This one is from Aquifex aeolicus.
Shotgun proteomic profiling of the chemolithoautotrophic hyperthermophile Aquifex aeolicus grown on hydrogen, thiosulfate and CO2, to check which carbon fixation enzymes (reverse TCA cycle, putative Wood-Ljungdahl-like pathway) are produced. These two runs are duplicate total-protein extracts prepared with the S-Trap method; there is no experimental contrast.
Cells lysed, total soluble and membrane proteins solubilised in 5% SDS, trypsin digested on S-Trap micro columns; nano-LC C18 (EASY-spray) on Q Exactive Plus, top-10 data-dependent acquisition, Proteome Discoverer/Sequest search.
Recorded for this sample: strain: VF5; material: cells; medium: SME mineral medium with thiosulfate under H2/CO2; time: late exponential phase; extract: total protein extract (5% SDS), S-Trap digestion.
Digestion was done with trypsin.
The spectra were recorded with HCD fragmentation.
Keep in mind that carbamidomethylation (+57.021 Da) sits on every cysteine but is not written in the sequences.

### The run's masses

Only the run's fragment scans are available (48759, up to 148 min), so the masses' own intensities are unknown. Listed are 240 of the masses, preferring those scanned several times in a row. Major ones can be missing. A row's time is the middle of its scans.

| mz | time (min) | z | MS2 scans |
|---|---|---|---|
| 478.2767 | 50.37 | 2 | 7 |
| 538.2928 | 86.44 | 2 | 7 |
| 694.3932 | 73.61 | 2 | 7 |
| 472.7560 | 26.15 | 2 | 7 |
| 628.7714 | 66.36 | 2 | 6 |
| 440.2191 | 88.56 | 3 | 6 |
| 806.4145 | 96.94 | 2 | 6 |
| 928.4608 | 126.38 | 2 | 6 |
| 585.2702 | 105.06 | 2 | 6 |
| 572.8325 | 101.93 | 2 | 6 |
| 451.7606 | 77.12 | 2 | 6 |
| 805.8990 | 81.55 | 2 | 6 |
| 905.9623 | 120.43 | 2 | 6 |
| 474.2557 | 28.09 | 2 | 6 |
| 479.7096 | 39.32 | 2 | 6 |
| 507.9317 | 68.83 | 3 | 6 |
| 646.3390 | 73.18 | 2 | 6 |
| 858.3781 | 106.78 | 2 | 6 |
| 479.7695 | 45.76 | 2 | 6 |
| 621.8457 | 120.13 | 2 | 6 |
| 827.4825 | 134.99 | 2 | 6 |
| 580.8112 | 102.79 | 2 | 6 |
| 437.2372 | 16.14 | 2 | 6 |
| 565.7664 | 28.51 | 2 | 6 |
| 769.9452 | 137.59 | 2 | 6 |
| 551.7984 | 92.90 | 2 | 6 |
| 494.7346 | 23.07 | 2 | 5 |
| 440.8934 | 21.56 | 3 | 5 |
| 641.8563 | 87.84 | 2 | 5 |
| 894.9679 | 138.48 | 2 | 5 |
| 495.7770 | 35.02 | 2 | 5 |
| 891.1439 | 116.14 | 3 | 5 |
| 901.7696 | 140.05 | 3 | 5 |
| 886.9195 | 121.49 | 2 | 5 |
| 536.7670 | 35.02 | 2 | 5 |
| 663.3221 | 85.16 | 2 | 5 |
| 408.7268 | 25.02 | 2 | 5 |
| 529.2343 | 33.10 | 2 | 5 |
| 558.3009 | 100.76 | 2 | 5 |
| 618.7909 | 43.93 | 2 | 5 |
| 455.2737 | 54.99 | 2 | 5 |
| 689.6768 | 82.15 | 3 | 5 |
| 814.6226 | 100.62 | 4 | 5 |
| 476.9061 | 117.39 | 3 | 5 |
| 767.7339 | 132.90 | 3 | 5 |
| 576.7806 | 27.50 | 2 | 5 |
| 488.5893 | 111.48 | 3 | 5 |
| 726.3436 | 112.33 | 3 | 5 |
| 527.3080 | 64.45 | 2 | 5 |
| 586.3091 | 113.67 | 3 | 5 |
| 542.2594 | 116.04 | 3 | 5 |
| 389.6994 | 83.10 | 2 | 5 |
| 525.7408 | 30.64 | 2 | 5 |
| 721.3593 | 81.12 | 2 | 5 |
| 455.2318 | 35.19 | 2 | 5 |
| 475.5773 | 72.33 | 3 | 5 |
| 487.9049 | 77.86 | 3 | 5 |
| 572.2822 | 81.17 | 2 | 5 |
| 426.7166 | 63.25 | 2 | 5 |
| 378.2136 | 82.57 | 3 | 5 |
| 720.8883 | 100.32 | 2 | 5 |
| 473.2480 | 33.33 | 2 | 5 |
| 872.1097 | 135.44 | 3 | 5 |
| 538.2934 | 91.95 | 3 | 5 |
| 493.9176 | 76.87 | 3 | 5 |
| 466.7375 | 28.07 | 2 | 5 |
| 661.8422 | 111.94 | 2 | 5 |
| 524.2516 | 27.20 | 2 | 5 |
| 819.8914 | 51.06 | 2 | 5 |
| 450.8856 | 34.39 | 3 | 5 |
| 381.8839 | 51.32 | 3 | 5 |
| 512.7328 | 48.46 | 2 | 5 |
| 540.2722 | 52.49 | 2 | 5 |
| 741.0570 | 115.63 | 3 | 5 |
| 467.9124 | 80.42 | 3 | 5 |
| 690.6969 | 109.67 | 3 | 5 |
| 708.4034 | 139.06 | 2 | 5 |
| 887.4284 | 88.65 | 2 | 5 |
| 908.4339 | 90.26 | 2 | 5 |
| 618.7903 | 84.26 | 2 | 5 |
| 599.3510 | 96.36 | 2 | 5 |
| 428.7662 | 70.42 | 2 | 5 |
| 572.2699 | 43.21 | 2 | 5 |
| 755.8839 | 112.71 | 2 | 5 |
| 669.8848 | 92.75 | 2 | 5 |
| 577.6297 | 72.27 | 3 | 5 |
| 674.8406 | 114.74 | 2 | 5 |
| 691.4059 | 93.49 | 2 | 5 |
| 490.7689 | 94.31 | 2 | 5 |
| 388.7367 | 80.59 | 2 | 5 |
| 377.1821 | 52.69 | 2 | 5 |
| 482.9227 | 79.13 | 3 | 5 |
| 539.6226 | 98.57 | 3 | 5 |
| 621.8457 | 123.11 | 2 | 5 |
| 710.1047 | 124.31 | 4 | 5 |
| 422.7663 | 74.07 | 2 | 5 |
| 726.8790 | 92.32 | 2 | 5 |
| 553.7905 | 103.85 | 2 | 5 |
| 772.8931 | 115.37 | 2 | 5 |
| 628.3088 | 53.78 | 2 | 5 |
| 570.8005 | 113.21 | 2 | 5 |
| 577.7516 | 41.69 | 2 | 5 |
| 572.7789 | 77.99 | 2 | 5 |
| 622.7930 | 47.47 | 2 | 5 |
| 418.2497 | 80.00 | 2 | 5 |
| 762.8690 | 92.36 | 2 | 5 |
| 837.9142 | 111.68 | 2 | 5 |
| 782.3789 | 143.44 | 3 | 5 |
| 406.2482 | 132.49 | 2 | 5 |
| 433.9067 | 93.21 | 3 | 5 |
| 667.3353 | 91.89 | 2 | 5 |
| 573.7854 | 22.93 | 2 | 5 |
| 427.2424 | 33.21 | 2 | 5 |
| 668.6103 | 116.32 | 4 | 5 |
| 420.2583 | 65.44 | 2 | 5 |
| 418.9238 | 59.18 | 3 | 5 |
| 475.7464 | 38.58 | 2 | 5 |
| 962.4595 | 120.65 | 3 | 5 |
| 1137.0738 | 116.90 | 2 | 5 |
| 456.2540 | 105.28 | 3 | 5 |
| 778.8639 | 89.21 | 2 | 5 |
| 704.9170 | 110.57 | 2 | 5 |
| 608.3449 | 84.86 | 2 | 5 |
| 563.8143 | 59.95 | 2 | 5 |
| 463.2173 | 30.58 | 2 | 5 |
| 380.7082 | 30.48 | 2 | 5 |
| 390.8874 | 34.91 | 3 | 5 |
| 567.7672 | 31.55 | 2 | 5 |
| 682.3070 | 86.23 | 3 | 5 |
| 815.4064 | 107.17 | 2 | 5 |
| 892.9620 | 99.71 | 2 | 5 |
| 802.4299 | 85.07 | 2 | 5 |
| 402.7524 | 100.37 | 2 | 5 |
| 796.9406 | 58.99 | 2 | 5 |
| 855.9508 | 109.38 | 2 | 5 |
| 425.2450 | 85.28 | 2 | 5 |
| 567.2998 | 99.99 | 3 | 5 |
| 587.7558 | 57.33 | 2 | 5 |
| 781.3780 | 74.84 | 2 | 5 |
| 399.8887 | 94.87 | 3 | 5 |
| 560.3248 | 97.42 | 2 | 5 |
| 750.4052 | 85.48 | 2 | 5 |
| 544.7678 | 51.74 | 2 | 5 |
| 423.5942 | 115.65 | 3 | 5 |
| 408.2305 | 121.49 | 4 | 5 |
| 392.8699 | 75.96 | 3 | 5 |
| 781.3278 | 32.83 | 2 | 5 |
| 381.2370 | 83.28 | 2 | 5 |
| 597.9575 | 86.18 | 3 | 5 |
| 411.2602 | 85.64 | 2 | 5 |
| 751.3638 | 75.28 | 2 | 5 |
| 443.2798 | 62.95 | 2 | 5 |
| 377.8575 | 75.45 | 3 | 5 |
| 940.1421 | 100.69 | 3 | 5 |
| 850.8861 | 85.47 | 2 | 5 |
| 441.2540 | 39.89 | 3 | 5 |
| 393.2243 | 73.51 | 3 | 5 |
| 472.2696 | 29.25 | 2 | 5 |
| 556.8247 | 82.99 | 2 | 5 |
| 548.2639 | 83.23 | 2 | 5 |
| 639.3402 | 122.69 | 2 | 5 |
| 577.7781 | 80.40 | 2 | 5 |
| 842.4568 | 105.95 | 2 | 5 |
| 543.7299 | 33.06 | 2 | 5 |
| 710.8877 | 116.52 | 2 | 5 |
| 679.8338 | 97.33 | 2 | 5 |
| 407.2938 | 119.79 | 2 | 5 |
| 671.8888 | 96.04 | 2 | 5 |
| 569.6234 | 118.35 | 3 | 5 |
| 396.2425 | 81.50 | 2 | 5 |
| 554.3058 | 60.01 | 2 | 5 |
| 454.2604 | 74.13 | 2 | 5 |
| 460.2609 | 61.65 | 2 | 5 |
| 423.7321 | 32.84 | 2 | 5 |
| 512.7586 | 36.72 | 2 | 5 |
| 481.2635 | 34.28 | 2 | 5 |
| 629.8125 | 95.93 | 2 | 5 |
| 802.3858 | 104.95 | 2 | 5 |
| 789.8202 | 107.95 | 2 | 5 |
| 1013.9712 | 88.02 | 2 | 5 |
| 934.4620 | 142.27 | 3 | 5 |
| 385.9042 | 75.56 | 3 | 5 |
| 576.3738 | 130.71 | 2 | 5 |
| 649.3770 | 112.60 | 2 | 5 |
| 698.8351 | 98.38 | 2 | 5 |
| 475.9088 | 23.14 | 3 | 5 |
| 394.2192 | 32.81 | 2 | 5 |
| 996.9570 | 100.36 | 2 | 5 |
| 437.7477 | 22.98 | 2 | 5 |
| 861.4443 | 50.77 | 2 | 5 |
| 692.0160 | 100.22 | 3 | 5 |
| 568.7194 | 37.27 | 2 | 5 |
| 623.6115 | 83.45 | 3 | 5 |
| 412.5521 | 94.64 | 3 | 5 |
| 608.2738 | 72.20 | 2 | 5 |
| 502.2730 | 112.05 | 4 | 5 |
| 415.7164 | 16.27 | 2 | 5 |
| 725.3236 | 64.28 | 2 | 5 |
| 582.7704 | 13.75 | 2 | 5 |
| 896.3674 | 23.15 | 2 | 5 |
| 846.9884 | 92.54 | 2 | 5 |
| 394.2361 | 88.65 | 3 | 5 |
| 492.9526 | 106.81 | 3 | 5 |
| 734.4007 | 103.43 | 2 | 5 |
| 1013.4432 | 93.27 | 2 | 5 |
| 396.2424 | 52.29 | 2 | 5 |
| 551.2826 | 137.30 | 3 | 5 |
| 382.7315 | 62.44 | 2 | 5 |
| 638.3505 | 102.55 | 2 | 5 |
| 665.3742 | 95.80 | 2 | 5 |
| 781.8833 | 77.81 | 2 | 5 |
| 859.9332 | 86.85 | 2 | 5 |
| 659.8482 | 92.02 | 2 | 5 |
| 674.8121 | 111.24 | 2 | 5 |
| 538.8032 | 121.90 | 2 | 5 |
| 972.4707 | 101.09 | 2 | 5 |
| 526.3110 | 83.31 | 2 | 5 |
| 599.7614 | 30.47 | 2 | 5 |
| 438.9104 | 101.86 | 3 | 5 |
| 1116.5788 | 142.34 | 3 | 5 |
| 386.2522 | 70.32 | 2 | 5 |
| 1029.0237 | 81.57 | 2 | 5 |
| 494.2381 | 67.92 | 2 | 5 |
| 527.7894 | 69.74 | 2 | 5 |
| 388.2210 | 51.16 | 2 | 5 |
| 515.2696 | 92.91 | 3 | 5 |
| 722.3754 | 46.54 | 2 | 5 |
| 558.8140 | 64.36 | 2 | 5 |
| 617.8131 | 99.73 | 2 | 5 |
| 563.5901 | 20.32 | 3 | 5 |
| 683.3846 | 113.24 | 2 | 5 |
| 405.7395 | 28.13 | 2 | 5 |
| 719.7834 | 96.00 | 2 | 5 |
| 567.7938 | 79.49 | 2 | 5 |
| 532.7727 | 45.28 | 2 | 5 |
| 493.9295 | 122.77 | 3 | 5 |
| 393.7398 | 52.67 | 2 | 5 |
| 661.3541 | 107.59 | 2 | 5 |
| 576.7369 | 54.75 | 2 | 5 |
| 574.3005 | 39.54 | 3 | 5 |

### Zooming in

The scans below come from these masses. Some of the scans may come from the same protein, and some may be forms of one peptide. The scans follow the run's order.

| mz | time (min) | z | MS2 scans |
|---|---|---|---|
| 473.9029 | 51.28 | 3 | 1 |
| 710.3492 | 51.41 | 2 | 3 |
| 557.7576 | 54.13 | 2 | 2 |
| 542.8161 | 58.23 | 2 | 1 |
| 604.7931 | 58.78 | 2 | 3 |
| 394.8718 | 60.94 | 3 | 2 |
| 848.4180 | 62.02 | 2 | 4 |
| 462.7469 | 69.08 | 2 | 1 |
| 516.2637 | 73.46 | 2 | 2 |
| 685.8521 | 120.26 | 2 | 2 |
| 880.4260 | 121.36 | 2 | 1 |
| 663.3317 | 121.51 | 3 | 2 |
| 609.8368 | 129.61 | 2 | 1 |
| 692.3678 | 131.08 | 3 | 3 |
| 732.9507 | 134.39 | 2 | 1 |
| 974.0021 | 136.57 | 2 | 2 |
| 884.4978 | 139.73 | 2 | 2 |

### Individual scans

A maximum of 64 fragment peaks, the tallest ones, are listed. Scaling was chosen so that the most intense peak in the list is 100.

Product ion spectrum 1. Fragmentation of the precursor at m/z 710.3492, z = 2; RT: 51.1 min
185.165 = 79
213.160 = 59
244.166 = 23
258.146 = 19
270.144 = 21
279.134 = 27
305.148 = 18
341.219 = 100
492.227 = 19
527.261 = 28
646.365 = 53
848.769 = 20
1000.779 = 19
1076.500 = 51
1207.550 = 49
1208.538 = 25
Interpreted peaks: y(4)+ (527.26), y(9)+ (1076.50), y(10)+ +M (1207.55), b(2)+ +VI (213.16), a(2)+ (185.17)
Sequence: VIMYDATVHENK (0.90)
Source protein: Uncharacterized protein aq_2164 (aq_2164, O67915)

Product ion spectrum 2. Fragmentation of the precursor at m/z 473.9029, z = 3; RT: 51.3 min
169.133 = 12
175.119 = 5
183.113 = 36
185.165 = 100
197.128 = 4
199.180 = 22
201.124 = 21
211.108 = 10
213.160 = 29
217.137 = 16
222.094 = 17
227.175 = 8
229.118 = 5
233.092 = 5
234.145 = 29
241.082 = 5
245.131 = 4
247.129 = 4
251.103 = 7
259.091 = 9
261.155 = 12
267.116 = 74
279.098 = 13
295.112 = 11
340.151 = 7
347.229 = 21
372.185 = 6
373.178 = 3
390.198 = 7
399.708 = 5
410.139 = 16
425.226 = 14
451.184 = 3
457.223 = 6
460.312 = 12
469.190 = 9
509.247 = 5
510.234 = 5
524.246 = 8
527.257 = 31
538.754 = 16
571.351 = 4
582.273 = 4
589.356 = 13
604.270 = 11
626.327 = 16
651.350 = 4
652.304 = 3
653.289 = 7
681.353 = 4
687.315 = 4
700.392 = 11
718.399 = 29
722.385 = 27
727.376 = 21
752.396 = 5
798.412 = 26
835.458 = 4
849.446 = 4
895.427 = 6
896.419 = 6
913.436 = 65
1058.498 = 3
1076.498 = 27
Same neutral mass as scan 1, in a different charge state and at about the same time. The peaks in common include scan 1's b(2)+, y(4)+ and y(9)+.
Interpreted peaks: y(2)+ +NK (261.16), y(3)+ +E (390.20), y(4)+ +H (527.26), y(5)+ +V (626.33), y(6)+ +T (727.38), y(7)+ +A (798.41), y(7)++ (399.71), y(8)+ +D (913.44), y(8)++ (457.22), y(9)+ +Y (1076.50), y(9)++ (538.75), y(10)++ +M (604.27), b(2)+ +VI (213.16), y(3)-H2O+ (372.19), y(4)-H2O+ (509.25), y(4)-NH3+ (510.23), y(8)-H2O+ (895.43), y(9)-H2O+ (1058.50), y(11)-NH3++ (652.30), a(2)+ (185.17), internal TV-H2O (183.11), internal TV (201.12), internal IM-CO (217.14), internal IM (245.13), internal YD-CO (251.10), internal MY-CO (267.12), internal YD (279.10), internal MY (295.11), internal MYD (410.14), internal YDAT (451.18)
Sequence: VIMYDATVHENK (0.99)
Source protein: Uncharacterized protein aq_2164 (aq_2164, O67915)

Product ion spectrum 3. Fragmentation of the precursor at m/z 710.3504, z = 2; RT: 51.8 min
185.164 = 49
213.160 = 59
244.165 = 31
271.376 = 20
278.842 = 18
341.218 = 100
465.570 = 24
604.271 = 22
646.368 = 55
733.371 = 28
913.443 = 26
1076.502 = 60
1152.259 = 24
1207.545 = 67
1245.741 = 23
Same neutral mass as scan 2, in a different charge state and at about the same time. Recurring here: that scan's b(2)+, y(8)+, y(9)+ and y(10)++.
Interpreted peaks: y(8)+ (913.44), y(9)+ +Y (1076.50), y(10)+ +M (1207.55), y(10)++ (604.27), b(2)+ +VI (213.16), a(2)+ (185.16)
Sequence: VIMYDATVHENK (0.90)
Source protein: Uncharacterized protein aq_2164 (aq_2164, O67915)

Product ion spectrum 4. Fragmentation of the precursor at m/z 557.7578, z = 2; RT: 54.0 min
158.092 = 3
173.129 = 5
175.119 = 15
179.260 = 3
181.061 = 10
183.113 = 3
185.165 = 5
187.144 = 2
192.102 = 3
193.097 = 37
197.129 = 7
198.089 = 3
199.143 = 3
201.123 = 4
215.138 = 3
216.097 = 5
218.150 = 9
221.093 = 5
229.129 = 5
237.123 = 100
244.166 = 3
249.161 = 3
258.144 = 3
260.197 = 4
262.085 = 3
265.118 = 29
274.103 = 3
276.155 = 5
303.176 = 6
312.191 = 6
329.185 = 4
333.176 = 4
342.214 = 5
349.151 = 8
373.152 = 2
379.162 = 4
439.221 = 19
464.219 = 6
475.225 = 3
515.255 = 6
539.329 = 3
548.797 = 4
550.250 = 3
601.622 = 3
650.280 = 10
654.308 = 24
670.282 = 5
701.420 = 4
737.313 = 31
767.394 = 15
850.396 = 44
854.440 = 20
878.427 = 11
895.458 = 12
Interpreted peaks: y(2)+ +AK (218.15), y(3)+ +D (333.18), y(4)+ +M (464.22), y(6)+ +GE (650.28), y(7)+ +S (737.31), y(8)+ +L (850.40), b(2)+ +TY (265.12), y(2)-NH3+ (201.12), a(2)+ (237.12), internal LSG (258.14), internal SGE (274.10)
Sequence: TYLSGEMDAK (0.99)
Source protein: Peptide chain release factor 2 (prfB, O67695)

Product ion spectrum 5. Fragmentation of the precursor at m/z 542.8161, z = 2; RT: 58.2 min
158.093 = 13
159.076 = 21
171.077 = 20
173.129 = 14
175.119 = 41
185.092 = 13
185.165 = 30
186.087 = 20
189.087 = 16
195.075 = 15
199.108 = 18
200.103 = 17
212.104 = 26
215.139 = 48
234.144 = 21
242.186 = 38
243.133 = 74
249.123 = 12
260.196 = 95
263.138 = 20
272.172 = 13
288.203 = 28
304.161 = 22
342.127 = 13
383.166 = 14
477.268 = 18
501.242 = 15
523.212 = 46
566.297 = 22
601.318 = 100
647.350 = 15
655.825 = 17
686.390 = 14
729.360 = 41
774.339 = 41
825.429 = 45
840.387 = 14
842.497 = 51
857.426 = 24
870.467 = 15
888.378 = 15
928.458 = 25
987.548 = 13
Interpreted peaks: y(2)+ +LK (260.20), y(5)+ +PED (601.32), y(7)+ +IK (842.50), b(2)+ +IE (243.13), b(7)+ (825.43), y(2)-H2O+ (242.19), y(8)-H2O++ (477.27), b(4)-NH3++ (234.14), a(2)+ (215.14), internal PED (342.13)
Sequence: IEIKPEDLK (0.90)
Source protein: Peptide chain release factor 2 (prfB, O67695)

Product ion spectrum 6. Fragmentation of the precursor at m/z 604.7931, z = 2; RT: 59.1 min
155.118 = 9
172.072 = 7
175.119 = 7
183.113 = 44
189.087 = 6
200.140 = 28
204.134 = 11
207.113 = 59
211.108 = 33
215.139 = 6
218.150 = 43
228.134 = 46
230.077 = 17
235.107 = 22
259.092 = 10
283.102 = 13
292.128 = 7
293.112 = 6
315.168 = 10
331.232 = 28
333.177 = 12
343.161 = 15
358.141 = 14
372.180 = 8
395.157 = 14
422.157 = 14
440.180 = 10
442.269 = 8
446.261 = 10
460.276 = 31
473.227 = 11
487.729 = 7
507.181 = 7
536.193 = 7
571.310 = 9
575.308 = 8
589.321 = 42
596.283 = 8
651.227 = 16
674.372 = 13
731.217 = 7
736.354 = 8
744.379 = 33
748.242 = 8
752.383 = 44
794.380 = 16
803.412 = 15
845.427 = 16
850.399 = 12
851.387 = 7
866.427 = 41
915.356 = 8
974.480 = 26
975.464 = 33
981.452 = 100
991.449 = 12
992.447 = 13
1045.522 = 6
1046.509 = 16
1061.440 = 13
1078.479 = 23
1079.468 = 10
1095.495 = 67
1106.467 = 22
Interpreted peaks: y(2)+ +AK (218.15), y(3)+ +I (331.23), y(4)+ +E (460.28), y(5)+ +E (589.32), y(6)+ +Y (752.38), y(7)+ +N (866.43), y(8)+ +D (981.45), y(9)+ +N (1095.50), b(2)+ +LN (228.13), b(3)+ +D (343.16), y(4)-H2O+ (442.27), y(5)-H2O+ (571.31), y(9)-NH3+ (1078.48), b(2)-NH3+ (211.11), b(4)-NH3+ (440.18), a(2)+ (200.14), a(3)+ (315.17), p-NH3++ (596.28), internal ND (230.08), internal EE (259.09), internal YE (293.11), internal YEE (422.16), internal NDNY (507.18)
Sequence: LNDNYEEIAK (0.99)
Source protein: Uncharacterized protein aq_2164 (aq_2164, O67915)

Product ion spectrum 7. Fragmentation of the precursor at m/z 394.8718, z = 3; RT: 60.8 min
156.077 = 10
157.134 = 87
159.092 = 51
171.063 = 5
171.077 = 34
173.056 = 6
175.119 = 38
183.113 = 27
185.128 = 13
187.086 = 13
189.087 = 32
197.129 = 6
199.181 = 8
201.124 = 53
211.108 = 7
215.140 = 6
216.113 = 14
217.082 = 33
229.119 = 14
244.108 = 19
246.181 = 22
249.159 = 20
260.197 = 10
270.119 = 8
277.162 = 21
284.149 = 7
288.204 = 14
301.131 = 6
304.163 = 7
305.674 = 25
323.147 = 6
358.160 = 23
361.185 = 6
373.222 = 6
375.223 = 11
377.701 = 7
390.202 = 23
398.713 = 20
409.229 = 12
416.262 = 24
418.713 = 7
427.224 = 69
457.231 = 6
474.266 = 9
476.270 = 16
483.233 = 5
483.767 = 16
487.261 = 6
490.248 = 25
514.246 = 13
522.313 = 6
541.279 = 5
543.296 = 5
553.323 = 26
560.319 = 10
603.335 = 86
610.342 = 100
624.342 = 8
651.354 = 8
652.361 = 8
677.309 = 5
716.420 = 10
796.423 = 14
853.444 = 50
Interpreted peaks: y(1)+ +R (175.12), y(2)+ +I (288.20), y(3)+ +Q (416.26), y(4)+ +H (553.32), y(4)++ (277.16), y(5)+ +G (610.34), y(5)++ (305.67), y(6)+ +W (796.42), y(6)++ (398.71), y(7)+ +G (853.44), y(7)++ (427.22), y(8)++ +I (483.77), y(9)++ +D (541.28), b(2)+ +TD (217.08), y(6)-NH3++ (390.20), y(7)-NH3++ (418.71), a(2)+ (189.09), internal DI-CO (201.12), internal GW-CO (216.11), internal DI (229.12), internal GW (244.11), internal GWG (301.13), internal GHQ (323.15), imm(W) (159.09)
Sequence: TDIGWGHQIR (0.99)
Source protein: Peptide chain release factor 2 (prfB, O67695)

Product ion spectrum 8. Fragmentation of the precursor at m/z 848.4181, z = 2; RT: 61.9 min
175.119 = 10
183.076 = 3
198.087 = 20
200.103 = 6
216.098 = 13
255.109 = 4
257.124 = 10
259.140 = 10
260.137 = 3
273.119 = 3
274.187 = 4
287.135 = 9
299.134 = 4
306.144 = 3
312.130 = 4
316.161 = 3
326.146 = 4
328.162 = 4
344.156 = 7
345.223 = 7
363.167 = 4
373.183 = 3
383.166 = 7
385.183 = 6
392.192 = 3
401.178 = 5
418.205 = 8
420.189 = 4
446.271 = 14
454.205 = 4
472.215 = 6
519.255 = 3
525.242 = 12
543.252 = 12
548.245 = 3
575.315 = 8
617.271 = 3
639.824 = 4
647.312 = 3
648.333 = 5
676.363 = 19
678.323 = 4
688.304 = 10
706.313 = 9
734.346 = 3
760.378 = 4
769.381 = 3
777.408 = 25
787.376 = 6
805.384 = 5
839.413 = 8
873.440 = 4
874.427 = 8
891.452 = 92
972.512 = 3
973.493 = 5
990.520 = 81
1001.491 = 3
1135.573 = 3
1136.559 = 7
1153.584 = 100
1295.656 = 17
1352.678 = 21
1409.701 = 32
Interpreted peaks: y(1)+ +R (175.12), y(2)+ +V (274.19), y(3)+ +A (345.22), y(4)+ +T (446.27), y(11)+ (1295.66), y(11)++ (648.33), y(12)+ +G (1352.68), y(13)+ +G (1409.70), y(15)++ +GA (769.38), b(3)+ +ASG (216.10), b(4)+ +A (287.14), b(5)+ +G (344.16), b(6)+ +G (401.18), y(11)-NH3++ (639.82), y(15)-H2O++ (760.38), b(3)-H2O+ (198.09), b(5)-H2O+ (326.15), b(6)-H2O+ (383.17), b(13)-NH3++ (617.27), a(4)+ (259.14), a(5)+ (316.16), a(6)+ (373.18), p-H2O++ (839.41), internal SGAG (273.12)
Sequence: ASGAGGQYVN[Deamidated]KTDTAVR (0.75); ASGAGGQ[Deamidated]YVNKTDTAVR (0.25)
Too few site-determining ions to place the modification firmly.
Source protein: Peptide chain release factor 2 (prfB, O67695)

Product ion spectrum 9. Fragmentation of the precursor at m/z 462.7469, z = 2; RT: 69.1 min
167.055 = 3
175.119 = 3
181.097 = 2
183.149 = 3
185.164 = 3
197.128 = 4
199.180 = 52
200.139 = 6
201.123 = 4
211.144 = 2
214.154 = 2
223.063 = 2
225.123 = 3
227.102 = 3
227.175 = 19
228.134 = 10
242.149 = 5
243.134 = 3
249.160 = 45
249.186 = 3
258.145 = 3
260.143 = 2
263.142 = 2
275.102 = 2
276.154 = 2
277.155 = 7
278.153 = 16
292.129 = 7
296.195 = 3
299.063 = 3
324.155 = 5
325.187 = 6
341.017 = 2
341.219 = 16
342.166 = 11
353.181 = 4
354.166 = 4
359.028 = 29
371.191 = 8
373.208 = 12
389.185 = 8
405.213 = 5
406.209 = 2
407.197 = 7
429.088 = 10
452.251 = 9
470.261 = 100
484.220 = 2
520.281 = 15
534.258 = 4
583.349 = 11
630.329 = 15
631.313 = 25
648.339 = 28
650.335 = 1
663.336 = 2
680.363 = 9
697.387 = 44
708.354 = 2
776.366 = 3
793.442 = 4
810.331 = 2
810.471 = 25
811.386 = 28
Interpreted peaks: y(2)+ +MK (278.15), y(3)+ +E (407.20), y(4)+ +L (520.28), y(5)+ +Q (648.34), y(6)++ +Y (406.21), b(2)+ +LY (277.16), b(3)+ +Q (405.21), y(2)-H2O+ (260.14), y(3)-H2O+ (389.19), y(5)-H2O+ (630.33), y(5)-NH3+ (631.31), a(2)+ (249.16), internal QLE-H2O (353.18), internal QLE (371.19), internal YQLE (534.26)
Sequence: LYQLEMK (0.99)
Source protein: Peptide chain release factor 2 (prfB, O67695)
Probably mixed in: ILNLPPEK (2+), giving b(2)+ (227.18), y(2)+ (276.15), b(3)+ (341.22), y(3)+ (373.21), y(4)+ (470.26), y(5)+ (583.35), y(6)+ (697.39), y(7)+ (810.47)

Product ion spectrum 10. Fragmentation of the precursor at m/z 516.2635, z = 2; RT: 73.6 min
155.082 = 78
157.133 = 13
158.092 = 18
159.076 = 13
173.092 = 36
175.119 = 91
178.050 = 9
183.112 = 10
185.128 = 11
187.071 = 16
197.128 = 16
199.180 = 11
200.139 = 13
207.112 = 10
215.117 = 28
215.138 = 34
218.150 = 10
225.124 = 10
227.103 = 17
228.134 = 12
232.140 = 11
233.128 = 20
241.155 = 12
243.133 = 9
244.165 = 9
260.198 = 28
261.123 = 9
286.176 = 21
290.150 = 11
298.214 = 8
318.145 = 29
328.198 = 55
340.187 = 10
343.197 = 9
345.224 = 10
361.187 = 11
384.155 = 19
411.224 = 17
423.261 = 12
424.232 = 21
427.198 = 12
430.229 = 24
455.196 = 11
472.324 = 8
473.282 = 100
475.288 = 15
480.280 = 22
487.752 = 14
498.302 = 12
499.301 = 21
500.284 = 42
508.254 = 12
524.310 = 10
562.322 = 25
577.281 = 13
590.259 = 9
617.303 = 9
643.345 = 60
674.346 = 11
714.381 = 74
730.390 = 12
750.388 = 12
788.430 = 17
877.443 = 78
Interpreted peaks: y(2)+ +LK (260.20), y(3)+ +Y (423.26), y(4)+ +G (480.28), y(5)+ +Y (643.35), y(6)+ +A (714.38), y(7)+ +Y (877.44), y(8)++ +P (487.75), b(2)+ +GP (155.08), b(3)+ +Y (318.15), a(3)+ (290.15), internal YGY (384.16), internal YAYG (455.20)
Sequence: GPYAYGYLK (0.99)
Source protein: Peptide chain release factor 2 (prfB, O67695)

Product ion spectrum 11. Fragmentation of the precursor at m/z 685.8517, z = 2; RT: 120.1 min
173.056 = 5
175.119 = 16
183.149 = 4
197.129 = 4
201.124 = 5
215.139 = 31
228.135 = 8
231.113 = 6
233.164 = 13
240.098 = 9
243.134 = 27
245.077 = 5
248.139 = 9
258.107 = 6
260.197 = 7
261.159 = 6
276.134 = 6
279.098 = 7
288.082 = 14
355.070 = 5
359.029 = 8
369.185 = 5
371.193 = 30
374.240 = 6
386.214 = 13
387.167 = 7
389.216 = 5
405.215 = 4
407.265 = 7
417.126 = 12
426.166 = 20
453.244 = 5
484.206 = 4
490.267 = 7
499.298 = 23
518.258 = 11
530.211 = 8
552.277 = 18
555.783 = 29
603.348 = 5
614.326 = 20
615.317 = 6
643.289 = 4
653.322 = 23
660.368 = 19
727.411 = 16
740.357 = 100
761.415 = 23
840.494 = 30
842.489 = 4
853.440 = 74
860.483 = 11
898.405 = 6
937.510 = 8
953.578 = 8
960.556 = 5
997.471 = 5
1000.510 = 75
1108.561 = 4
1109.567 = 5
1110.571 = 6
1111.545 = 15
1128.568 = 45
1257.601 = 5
Interpreted peaks: y(1)+ +R (175.12), y(4)+ +FTE (552.28), y(5)+ +T (653.32), y(6)+ +S (740.36), y(7)+ +L (853.44), y(8)+ +F (1000.51), y(9)+ +Q (1128.57), y(10)+ +E (1257.60), b(2)+ +LE (243.13), b(3)+ +Q (371.19), b(4)+ +F (518.26), y(9)-NH3+ (1111.55), y(9)-H2O++ (555.78), a(2)+ (215.14), a(4)+ (490.27), internal LS (201.12), internal FL-CO (233.16), internal EQ-H2O (240.10), internal QF-CO (248.14), internal EQ (258.11), internal FL (261.16), internal QF (276.13), internal QFL (389.22)
Sequence: LEQFLSTFTER (0.99)
Source protein: Uncharacterized protein aq_1239 (aq_1239, O67284)

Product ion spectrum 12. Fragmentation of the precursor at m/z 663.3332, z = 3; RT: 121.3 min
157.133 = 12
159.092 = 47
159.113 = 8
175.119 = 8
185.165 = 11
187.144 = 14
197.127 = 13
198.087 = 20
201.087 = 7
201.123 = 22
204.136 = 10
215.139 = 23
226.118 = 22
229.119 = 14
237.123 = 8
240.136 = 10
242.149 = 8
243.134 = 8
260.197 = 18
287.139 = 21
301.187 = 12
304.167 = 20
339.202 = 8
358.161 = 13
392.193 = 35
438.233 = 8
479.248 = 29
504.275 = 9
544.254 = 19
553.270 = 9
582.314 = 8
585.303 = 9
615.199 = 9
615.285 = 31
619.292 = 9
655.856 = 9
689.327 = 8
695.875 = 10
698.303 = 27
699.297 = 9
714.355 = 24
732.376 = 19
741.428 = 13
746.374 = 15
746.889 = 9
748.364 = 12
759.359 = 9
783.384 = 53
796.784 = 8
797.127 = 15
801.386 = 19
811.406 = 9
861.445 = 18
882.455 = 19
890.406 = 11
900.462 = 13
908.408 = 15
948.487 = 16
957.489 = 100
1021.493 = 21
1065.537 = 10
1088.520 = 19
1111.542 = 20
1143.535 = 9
Interpreted peaks: y(2)+ +IK (260.20), y(5)+ +DED (619.29), y(6)+ +I (732.38), y(8)+ +PQ (957.49), y(8)++ (479.25), y(9)+ +M (1088.52), b(5)+ (544.25), b(6)+ +A (615.29), b(7)+ +V (714.36), b(8)+ +S (801.39), b(9)+ +V (900.46), y(10)-H2O++ (585.30), b(8)-H2O+ (783.38), b(8)-H2O++ (392.19), b(9)-H2O+ (882.46), internal AAV (242.15), internal PQI (339.20), internal IDE (358.16), internal PQIDED (698.30)
Sequence: HTSFAAVSVMPQIDEDIK (0.99)
Source protein: Peptide chain release factor 2 (prfB, O67695)

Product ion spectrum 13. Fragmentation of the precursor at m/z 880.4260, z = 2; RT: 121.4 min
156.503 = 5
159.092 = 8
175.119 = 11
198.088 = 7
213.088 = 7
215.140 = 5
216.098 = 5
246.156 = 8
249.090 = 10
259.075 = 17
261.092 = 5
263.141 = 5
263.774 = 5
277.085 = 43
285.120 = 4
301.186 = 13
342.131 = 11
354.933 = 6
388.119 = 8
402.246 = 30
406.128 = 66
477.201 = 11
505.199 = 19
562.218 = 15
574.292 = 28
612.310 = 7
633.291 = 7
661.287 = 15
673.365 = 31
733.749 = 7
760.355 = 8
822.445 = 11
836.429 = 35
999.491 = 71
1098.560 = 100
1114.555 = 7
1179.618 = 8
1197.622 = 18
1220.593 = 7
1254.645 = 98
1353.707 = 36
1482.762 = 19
Interpreted peaks: -
Sequence: unassigned
Several fragments fit a peptide of similar m/z: M[Oxidation]EEVGVVYYVGDGVAR (2+), giving y(1)+ (175.12), y(2)+ (246.16), b(2)+ (277.09), y(4)+ (402.25), b(3)+ (406.13), b(4)+ (505.20), b(5)+ (562.22), y(6)+ (574.29), b(6)+ (661.29), y(7)+ (673.37), b(7)+ (760.36), y(8)+ (836.43), y(9)+ (999.49), y(10)+ (1098.56), y(11)+ (1197.62), y(12)+ (1254.65), y(13)+ (1353.71), y(14)+ (1482.76)

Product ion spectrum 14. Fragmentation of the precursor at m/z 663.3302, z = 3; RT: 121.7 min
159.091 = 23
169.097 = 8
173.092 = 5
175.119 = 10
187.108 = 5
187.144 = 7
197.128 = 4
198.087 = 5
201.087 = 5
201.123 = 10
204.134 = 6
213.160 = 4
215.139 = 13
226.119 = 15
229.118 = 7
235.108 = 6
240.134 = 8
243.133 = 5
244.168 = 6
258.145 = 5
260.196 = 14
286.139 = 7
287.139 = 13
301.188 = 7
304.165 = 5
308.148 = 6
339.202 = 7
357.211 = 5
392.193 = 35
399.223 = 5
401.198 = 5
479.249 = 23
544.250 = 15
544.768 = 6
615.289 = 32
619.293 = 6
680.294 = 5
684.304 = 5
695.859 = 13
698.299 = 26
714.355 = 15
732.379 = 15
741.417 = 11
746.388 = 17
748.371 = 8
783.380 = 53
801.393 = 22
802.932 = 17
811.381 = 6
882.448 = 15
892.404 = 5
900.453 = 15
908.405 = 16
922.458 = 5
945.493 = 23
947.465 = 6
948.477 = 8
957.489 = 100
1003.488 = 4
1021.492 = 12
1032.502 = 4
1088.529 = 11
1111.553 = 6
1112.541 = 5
Same precursor as scan 12 and at about the same time. Recurring here: that scan's b(8)+, b(9)+, y(2)+, y(5)+, y(6)+, y(8)+, y(8)++ and y(9)+.
Interpreted peaks: y(2)+ +IK (260.20), y(5)+ +DED (619.29), y(6)+ +I (732.38), y(8)+ +PQ (957.49), y(8)++ (479.25), y(9)+ +M (1088.53), y(9)++ (544.77), b(5)+ (544.25), b(6)+ +A (615.29), b(6)++ (308.15), b(7)+ +V (714.36), b(8)+ +S (801.39), b(8)++ (401.20), b(9)+ +V (900.45), y(3)-H2O+ (357.21), b(8)-H2O+ (783.38), b(8)-H2O++ (392.19), b(9)-H2O+ (882.45), internal VS-H2O (169.10), internal VS (187.11), internal ID-CO (201.12), internal PQ (226.12), internal ID (229.12), internal SF (235.11), internal AVS-H2O (240.13), internal AVS (258.15), internal PQI (339.20), internal PQIDED (698.30)
Sequence: HTSFAAVSVMPQIDEDIK (0.99)
Source protein: Peptide chain release factor 2 (prfB, O67695)

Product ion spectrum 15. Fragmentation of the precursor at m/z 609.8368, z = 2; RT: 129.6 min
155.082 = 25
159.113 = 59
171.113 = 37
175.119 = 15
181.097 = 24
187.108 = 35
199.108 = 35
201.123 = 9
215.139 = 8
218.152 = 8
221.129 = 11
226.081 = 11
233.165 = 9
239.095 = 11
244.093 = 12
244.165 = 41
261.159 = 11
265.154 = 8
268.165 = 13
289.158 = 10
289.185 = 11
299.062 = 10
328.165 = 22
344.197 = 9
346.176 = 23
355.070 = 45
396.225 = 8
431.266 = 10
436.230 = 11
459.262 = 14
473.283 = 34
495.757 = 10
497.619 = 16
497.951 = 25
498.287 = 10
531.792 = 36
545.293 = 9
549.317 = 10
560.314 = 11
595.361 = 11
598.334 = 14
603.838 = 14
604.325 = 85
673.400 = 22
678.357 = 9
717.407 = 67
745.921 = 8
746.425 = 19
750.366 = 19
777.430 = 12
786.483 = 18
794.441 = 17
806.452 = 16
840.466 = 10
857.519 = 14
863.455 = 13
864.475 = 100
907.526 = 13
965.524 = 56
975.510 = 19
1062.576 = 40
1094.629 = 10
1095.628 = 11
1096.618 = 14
Interpreted peaks: y(1)+ +R (175.12), y(4)+ +ALN (473.28), y(5)+ +M (604.33), y(6)+ +L (717.41), y(7)+ +F (864.48), y(8)+ +T (965.52), y(9)+ +P (1062.58), y(9)++ (531.79), internal PTF-H2O (328.17), internal PTF (346.18), internal PTFL (459.26)
Sequence: GVPTFLMALNR (0.99)
Source protein: Uncharacterized protein aq_2164 (aq_2164, O67915)

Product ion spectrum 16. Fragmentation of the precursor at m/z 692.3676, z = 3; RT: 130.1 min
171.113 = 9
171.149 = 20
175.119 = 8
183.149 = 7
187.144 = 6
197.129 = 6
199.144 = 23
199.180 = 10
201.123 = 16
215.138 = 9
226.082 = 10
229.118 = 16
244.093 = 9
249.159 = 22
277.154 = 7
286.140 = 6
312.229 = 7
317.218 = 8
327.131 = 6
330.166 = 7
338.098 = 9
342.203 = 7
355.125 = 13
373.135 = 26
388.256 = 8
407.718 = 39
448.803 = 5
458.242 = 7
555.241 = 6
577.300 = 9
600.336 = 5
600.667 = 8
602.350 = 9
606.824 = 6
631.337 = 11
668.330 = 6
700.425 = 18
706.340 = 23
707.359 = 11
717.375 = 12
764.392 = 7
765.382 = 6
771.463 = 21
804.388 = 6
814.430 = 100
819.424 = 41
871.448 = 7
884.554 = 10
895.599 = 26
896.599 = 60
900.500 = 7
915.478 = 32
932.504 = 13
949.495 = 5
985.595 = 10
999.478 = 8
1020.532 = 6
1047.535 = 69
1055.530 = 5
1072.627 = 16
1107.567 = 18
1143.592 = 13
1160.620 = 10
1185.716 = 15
Interpreted peaks: y(3)+ +GIK (317.22), y(4)+ +A (388.26), y(6)+ +DV (602.35), y(7)+ +D (717.38), y(8)+ +P (814.43), y(8)++ (407.72), y(9)+ +T (915.48), y(9)++ (458.24), y(11)+ +DI (1143.59), b(5)+ (577.30), b(6)+ +E (706.34), b(7)+ +L (819.42), b(8)+ +I (932.50), b(9)+ +D (1047.54), b(10)+ +I (1160.62), b(11)++ +T (631.34), internal VA (171.11), internal IT-CO (187.14), internal IT-H2O (197.13), internal EV-CO (201.12), internal IT (215.14), internal EV (229.12), internal DVA (286.14), internal DIT (330.17), internal VEL (342.20), internal PDDVAG (555.24)
Sequence: KGYEVELIDITPDDVAGIK (0.99)
Source protein: Peptide chain release factor 2 (prfB, O67695)
Probably mixed in: VVLSTIAPTELLK (2+), giving b(2)+ (199.14), b(3)+ (312.23), y(6)+ (700.43), y(7)+ (771.46), y(9)+ (985.60), y(10)+ (1072.63), y(11)+ (1185.72)

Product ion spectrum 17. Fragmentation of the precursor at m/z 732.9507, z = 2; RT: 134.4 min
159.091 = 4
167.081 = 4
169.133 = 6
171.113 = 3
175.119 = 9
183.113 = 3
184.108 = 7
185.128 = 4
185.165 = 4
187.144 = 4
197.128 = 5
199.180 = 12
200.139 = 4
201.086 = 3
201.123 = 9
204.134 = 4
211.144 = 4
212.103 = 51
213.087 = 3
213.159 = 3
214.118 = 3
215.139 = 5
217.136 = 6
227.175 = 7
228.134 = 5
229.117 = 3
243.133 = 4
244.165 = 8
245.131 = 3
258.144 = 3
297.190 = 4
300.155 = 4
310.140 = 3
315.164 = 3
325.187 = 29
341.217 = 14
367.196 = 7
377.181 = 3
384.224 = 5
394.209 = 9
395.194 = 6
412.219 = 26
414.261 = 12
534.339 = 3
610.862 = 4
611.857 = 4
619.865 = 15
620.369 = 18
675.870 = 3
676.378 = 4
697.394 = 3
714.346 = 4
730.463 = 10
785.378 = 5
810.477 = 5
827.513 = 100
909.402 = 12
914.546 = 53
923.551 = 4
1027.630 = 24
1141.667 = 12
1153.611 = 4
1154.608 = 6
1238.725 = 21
Interpreted peaks: y(1)+ +R (175.12), y(4)+ +VFI (534.34), y(6)+ +PV (730.46), y(7)+ +P (827.51), y(7)++ (414.26), y(8)+ +S (914.55), y(9)+ +L (1027.63), y(10)+ +N (1141.67), y(11)+ +P (1238.73), y(11)++ (619.87), b(2)+ +IL (227.18), y(7)-NH3+ (810.48), y(11)-H2O++ (610.86), b(6)-H2O+ (620.37), a(2)+ (199.18), internal PV-CO (169.13), internal LS-H2O (183.11), internal PN-CO (184.11), internal PV (197.13), internal NL-CO (200.14), internal LS (201.12), internal LP (211.14), internal PN (212.10), internal NL (228.13), internal NLS (315.16), internal LPN (325.19), internal PNLS (412.22)
Sequence: ILPNLSPPVVFIR (0.99)
Source protein: Uncharacterized protein aq_1239 (aq_1239, O67284)

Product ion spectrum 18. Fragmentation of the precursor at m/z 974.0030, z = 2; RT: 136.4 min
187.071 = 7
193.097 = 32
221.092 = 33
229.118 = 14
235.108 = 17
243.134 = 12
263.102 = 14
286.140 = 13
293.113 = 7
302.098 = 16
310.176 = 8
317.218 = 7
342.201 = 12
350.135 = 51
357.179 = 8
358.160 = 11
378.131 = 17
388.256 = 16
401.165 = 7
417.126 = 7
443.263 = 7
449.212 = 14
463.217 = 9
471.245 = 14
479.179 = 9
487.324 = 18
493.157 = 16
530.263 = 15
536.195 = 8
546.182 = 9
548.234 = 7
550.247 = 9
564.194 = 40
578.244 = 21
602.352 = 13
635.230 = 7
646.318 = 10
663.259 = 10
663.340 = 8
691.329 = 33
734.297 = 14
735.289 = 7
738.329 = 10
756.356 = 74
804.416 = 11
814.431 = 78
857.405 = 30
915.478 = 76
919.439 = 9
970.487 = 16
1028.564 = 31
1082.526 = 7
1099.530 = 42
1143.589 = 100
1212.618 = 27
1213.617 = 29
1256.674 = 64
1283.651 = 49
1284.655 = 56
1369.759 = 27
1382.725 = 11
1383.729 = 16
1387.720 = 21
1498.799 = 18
Against scan 16, the neutral mass is about 128.09 Da lighter. Shared peaks include scan 16's y(3)+, y(4)+, y(6)+, y(8)+, y(9)+ and y(11)+. Moved by the same mass: that scan's b(6)+ to 578.24 (b(5)+ here), b(7)+ to 691.33 (b(6)+ here), b(8)+ to 804.42 (b(7)+ here), b(9)+ to 919.44 (b(8)+ here).
Interpreted peaks: y(3)+ +GIK (317.22), y(4)+ +A (388.26), y(5)+ +V (487.32), y(6)+ +D (602.35), y(8)+ +PD (814.43), y(9)+ +T (915.48), y(10)+ +I (1028.56), y(11)+ +D (1143.59), y(12)+ +I (1256.67), y(13)+ +L (1369.76), y(14)+ +E (1498.80), b(2)+ +GY (221.09), b(3)+ +E (350.14), b(5)+ +VE (578.24), b(6)+ +L (691.33), b(7)+ +I (804.42), b(8)+ +D (919.44), b(11)-H2O+ (1212.62), a(2)+ (193.10), a(5)+ (550.25), a(6)+ (663.34), internal EV (229.12), internal EL (243.13), internal DVA (286.14), internal YE (293.11), internal VEL (342.20), internal EVE (358.16), internal DDVA (401.17), internal EVEL (471.25), b(11)-H2O+ iso1 (1213.62)
Sequence: GYEVELIDITPDDVAGIK (0.99)
Source protein: Peptide chain release factor 2 (prfB, O67695)

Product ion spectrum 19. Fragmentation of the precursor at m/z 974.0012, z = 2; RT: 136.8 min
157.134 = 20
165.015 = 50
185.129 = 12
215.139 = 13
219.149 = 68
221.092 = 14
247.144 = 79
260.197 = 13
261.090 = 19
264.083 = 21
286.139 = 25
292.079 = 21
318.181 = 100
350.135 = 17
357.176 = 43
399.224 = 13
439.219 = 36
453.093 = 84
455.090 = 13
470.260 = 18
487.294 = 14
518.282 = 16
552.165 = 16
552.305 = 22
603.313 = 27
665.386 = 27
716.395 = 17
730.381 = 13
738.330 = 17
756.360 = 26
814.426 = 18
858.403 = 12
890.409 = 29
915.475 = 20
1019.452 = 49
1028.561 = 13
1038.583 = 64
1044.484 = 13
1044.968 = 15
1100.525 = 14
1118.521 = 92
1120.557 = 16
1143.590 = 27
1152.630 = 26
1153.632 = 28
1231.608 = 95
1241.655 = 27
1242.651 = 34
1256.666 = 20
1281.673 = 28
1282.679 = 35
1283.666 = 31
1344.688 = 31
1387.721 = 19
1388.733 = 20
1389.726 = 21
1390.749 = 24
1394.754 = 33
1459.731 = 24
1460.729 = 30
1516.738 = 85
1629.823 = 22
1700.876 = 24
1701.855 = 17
The same precursor as scan 18 and at about the same time. Recurring here: scan 18's b(2)+, b(3)+, y(8)+, y(9)+, y(10)+, y(11)+ and y(12)+.
Interpreted peaks: y(2)+ +IK (260.20), y(8)+ (814.43), y(9)+ +T (915.48), y(10)+ +I (1028.56), y(11)+ +D (1143.59), y(12)+ +I (1256.67), b(2)+ +GY (221.09), b(3)+ +E (350.14)
Sequence: GYEVELIDITPDDVAGIK (0.90)
Source protein: Peptide chain release factor 2 (prfB, O67695)

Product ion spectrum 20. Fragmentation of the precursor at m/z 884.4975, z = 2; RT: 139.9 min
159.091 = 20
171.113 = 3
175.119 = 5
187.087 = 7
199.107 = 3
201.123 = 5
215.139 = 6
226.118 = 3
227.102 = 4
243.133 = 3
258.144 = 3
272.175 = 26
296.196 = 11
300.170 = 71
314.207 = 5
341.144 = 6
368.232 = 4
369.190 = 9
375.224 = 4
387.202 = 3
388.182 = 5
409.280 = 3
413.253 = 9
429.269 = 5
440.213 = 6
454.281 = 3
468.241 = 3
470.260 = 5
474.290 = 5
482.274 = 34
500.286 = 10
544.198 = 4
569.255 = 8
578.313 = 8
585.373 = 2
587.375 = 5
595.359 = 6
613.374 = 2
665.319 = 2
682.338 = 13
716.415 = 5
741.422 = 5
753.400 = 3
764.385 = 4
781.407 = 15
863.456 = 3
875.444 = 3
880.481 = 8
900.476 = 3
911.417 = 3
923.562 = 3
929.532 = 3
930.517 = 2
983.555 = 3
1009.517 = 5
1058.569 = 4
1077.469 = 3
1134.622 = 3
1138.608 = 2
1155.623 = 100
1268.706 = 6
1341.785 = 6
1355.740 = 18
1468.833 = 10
Interpreted peaks: y(3)+ +VEK (375.22), y(4)+ +V (474.29), y(5)+ +L (587.38), y(6)+ +E (716.42), y(8)+ +NV (929.53), y(9)+ +E (1058.57), y(10)+ +P (1155.62), y(10)++ (578.31), y(11)+ +I (1268.71), y(12)+ +S (1355.74), y(13)+ +I (1468.83), b(2)+ +LW (300.17), b(3)+ +I (413.25), b(4)+ +S (500.29), b(5)+ +I (613.37), y(2)-H2O+ (258.14), y(10)-NH3+ (1138.61), b(4)-H2O+ (482.27), b(5)-H2O+ (595.36), a(2)+ (272.18), a(5)+ (585.37), internal PE-CO (199.11), internal IS (201.12), internal EL-CO (215.14), internal PE (227.10), internal EL (243.13), internal ISI-H2O (296.20), internal ISI (314.21), internal PEN (341.14), internal WIS-H2O (369.19), internal WIS (387.20), internal PENV (440.21), internal PENVE (569.26), internal PENVEL (682.34), imm(W) (159.09)
Sequence: LWISIPENVELVVEK (0.99)
Source protein: Uncharacterized protein aq_2164 (aq_2164, O67915)

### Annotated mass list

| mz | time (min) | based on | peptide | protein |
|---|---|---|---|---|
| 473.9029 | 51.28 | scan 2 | VIMYDATVHENK | aq_2164 |
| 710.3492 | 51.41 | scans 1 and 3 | VIMYDATVHENK | aq_2164 |
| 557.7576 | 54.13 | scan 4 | TYLSGEMDAK | prfB |
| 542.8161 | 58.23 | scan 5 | IEIKPEDLK | prfB |
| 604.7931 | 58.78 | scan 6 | LNDNYEEIAK | aq_2164 |
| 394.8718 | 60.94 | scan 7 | TDIGWGHQIR | prfB |
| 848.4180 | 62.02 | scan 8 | ASGAGGQYVN[Deamidated]KTDTAVR (site uncertain) | prfB |
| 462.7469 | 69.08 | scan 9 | LYQLEMK | prfB |
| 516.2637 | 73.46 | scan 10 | GPYAYGYLK | prfB |
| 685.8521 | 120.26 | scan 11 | LEQFLSTFTER | aq_1239 |
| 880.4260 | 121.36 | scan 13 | no label | - |
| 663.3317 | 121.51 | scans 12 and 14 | HTSFAAVSVMPQIDEDIK | prfB |
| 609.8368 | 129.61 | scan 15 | GVPTFLMALNR | aq_2164 |
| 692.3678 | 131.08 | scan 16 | KGYEVELIDITPDDVAGIK | prfB |
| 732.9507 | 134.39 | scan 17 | ILPNLSPPVVFIR | aq_1239 |
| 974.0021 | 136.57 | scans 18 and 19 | GYEVELIDITPDDVAGIK | prfB |
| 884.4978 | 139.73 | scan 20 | LWISIPENVELVVEK | aq_2164 |

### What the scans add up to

- Scans 1, 2, 3, 6, 15 and 20: 4 peptides of Uncharacterized protein aq_2164 (aq_2164, O67915). These scans cover residues 61-72, 81-91, 148-162 and 167-176 of its 189 residues.
- Scans 4, 5, 7, 8, 9, 10, 12, 14, 16, 18 and 19: 9 peptides of Peptide chain release factor 2 (prfB, O67695). These scans cover residues 115-124, 157-175, 183-191, 212-238, 244-260, 293-299 and 313-322 of its 373 residues.
- Scans 11 and 17: 2 peptides of Uncharacterized protein aq_1239 (aq_1239, O67284). These scans cover residues 49-59 and 87-99 of its 111 residues.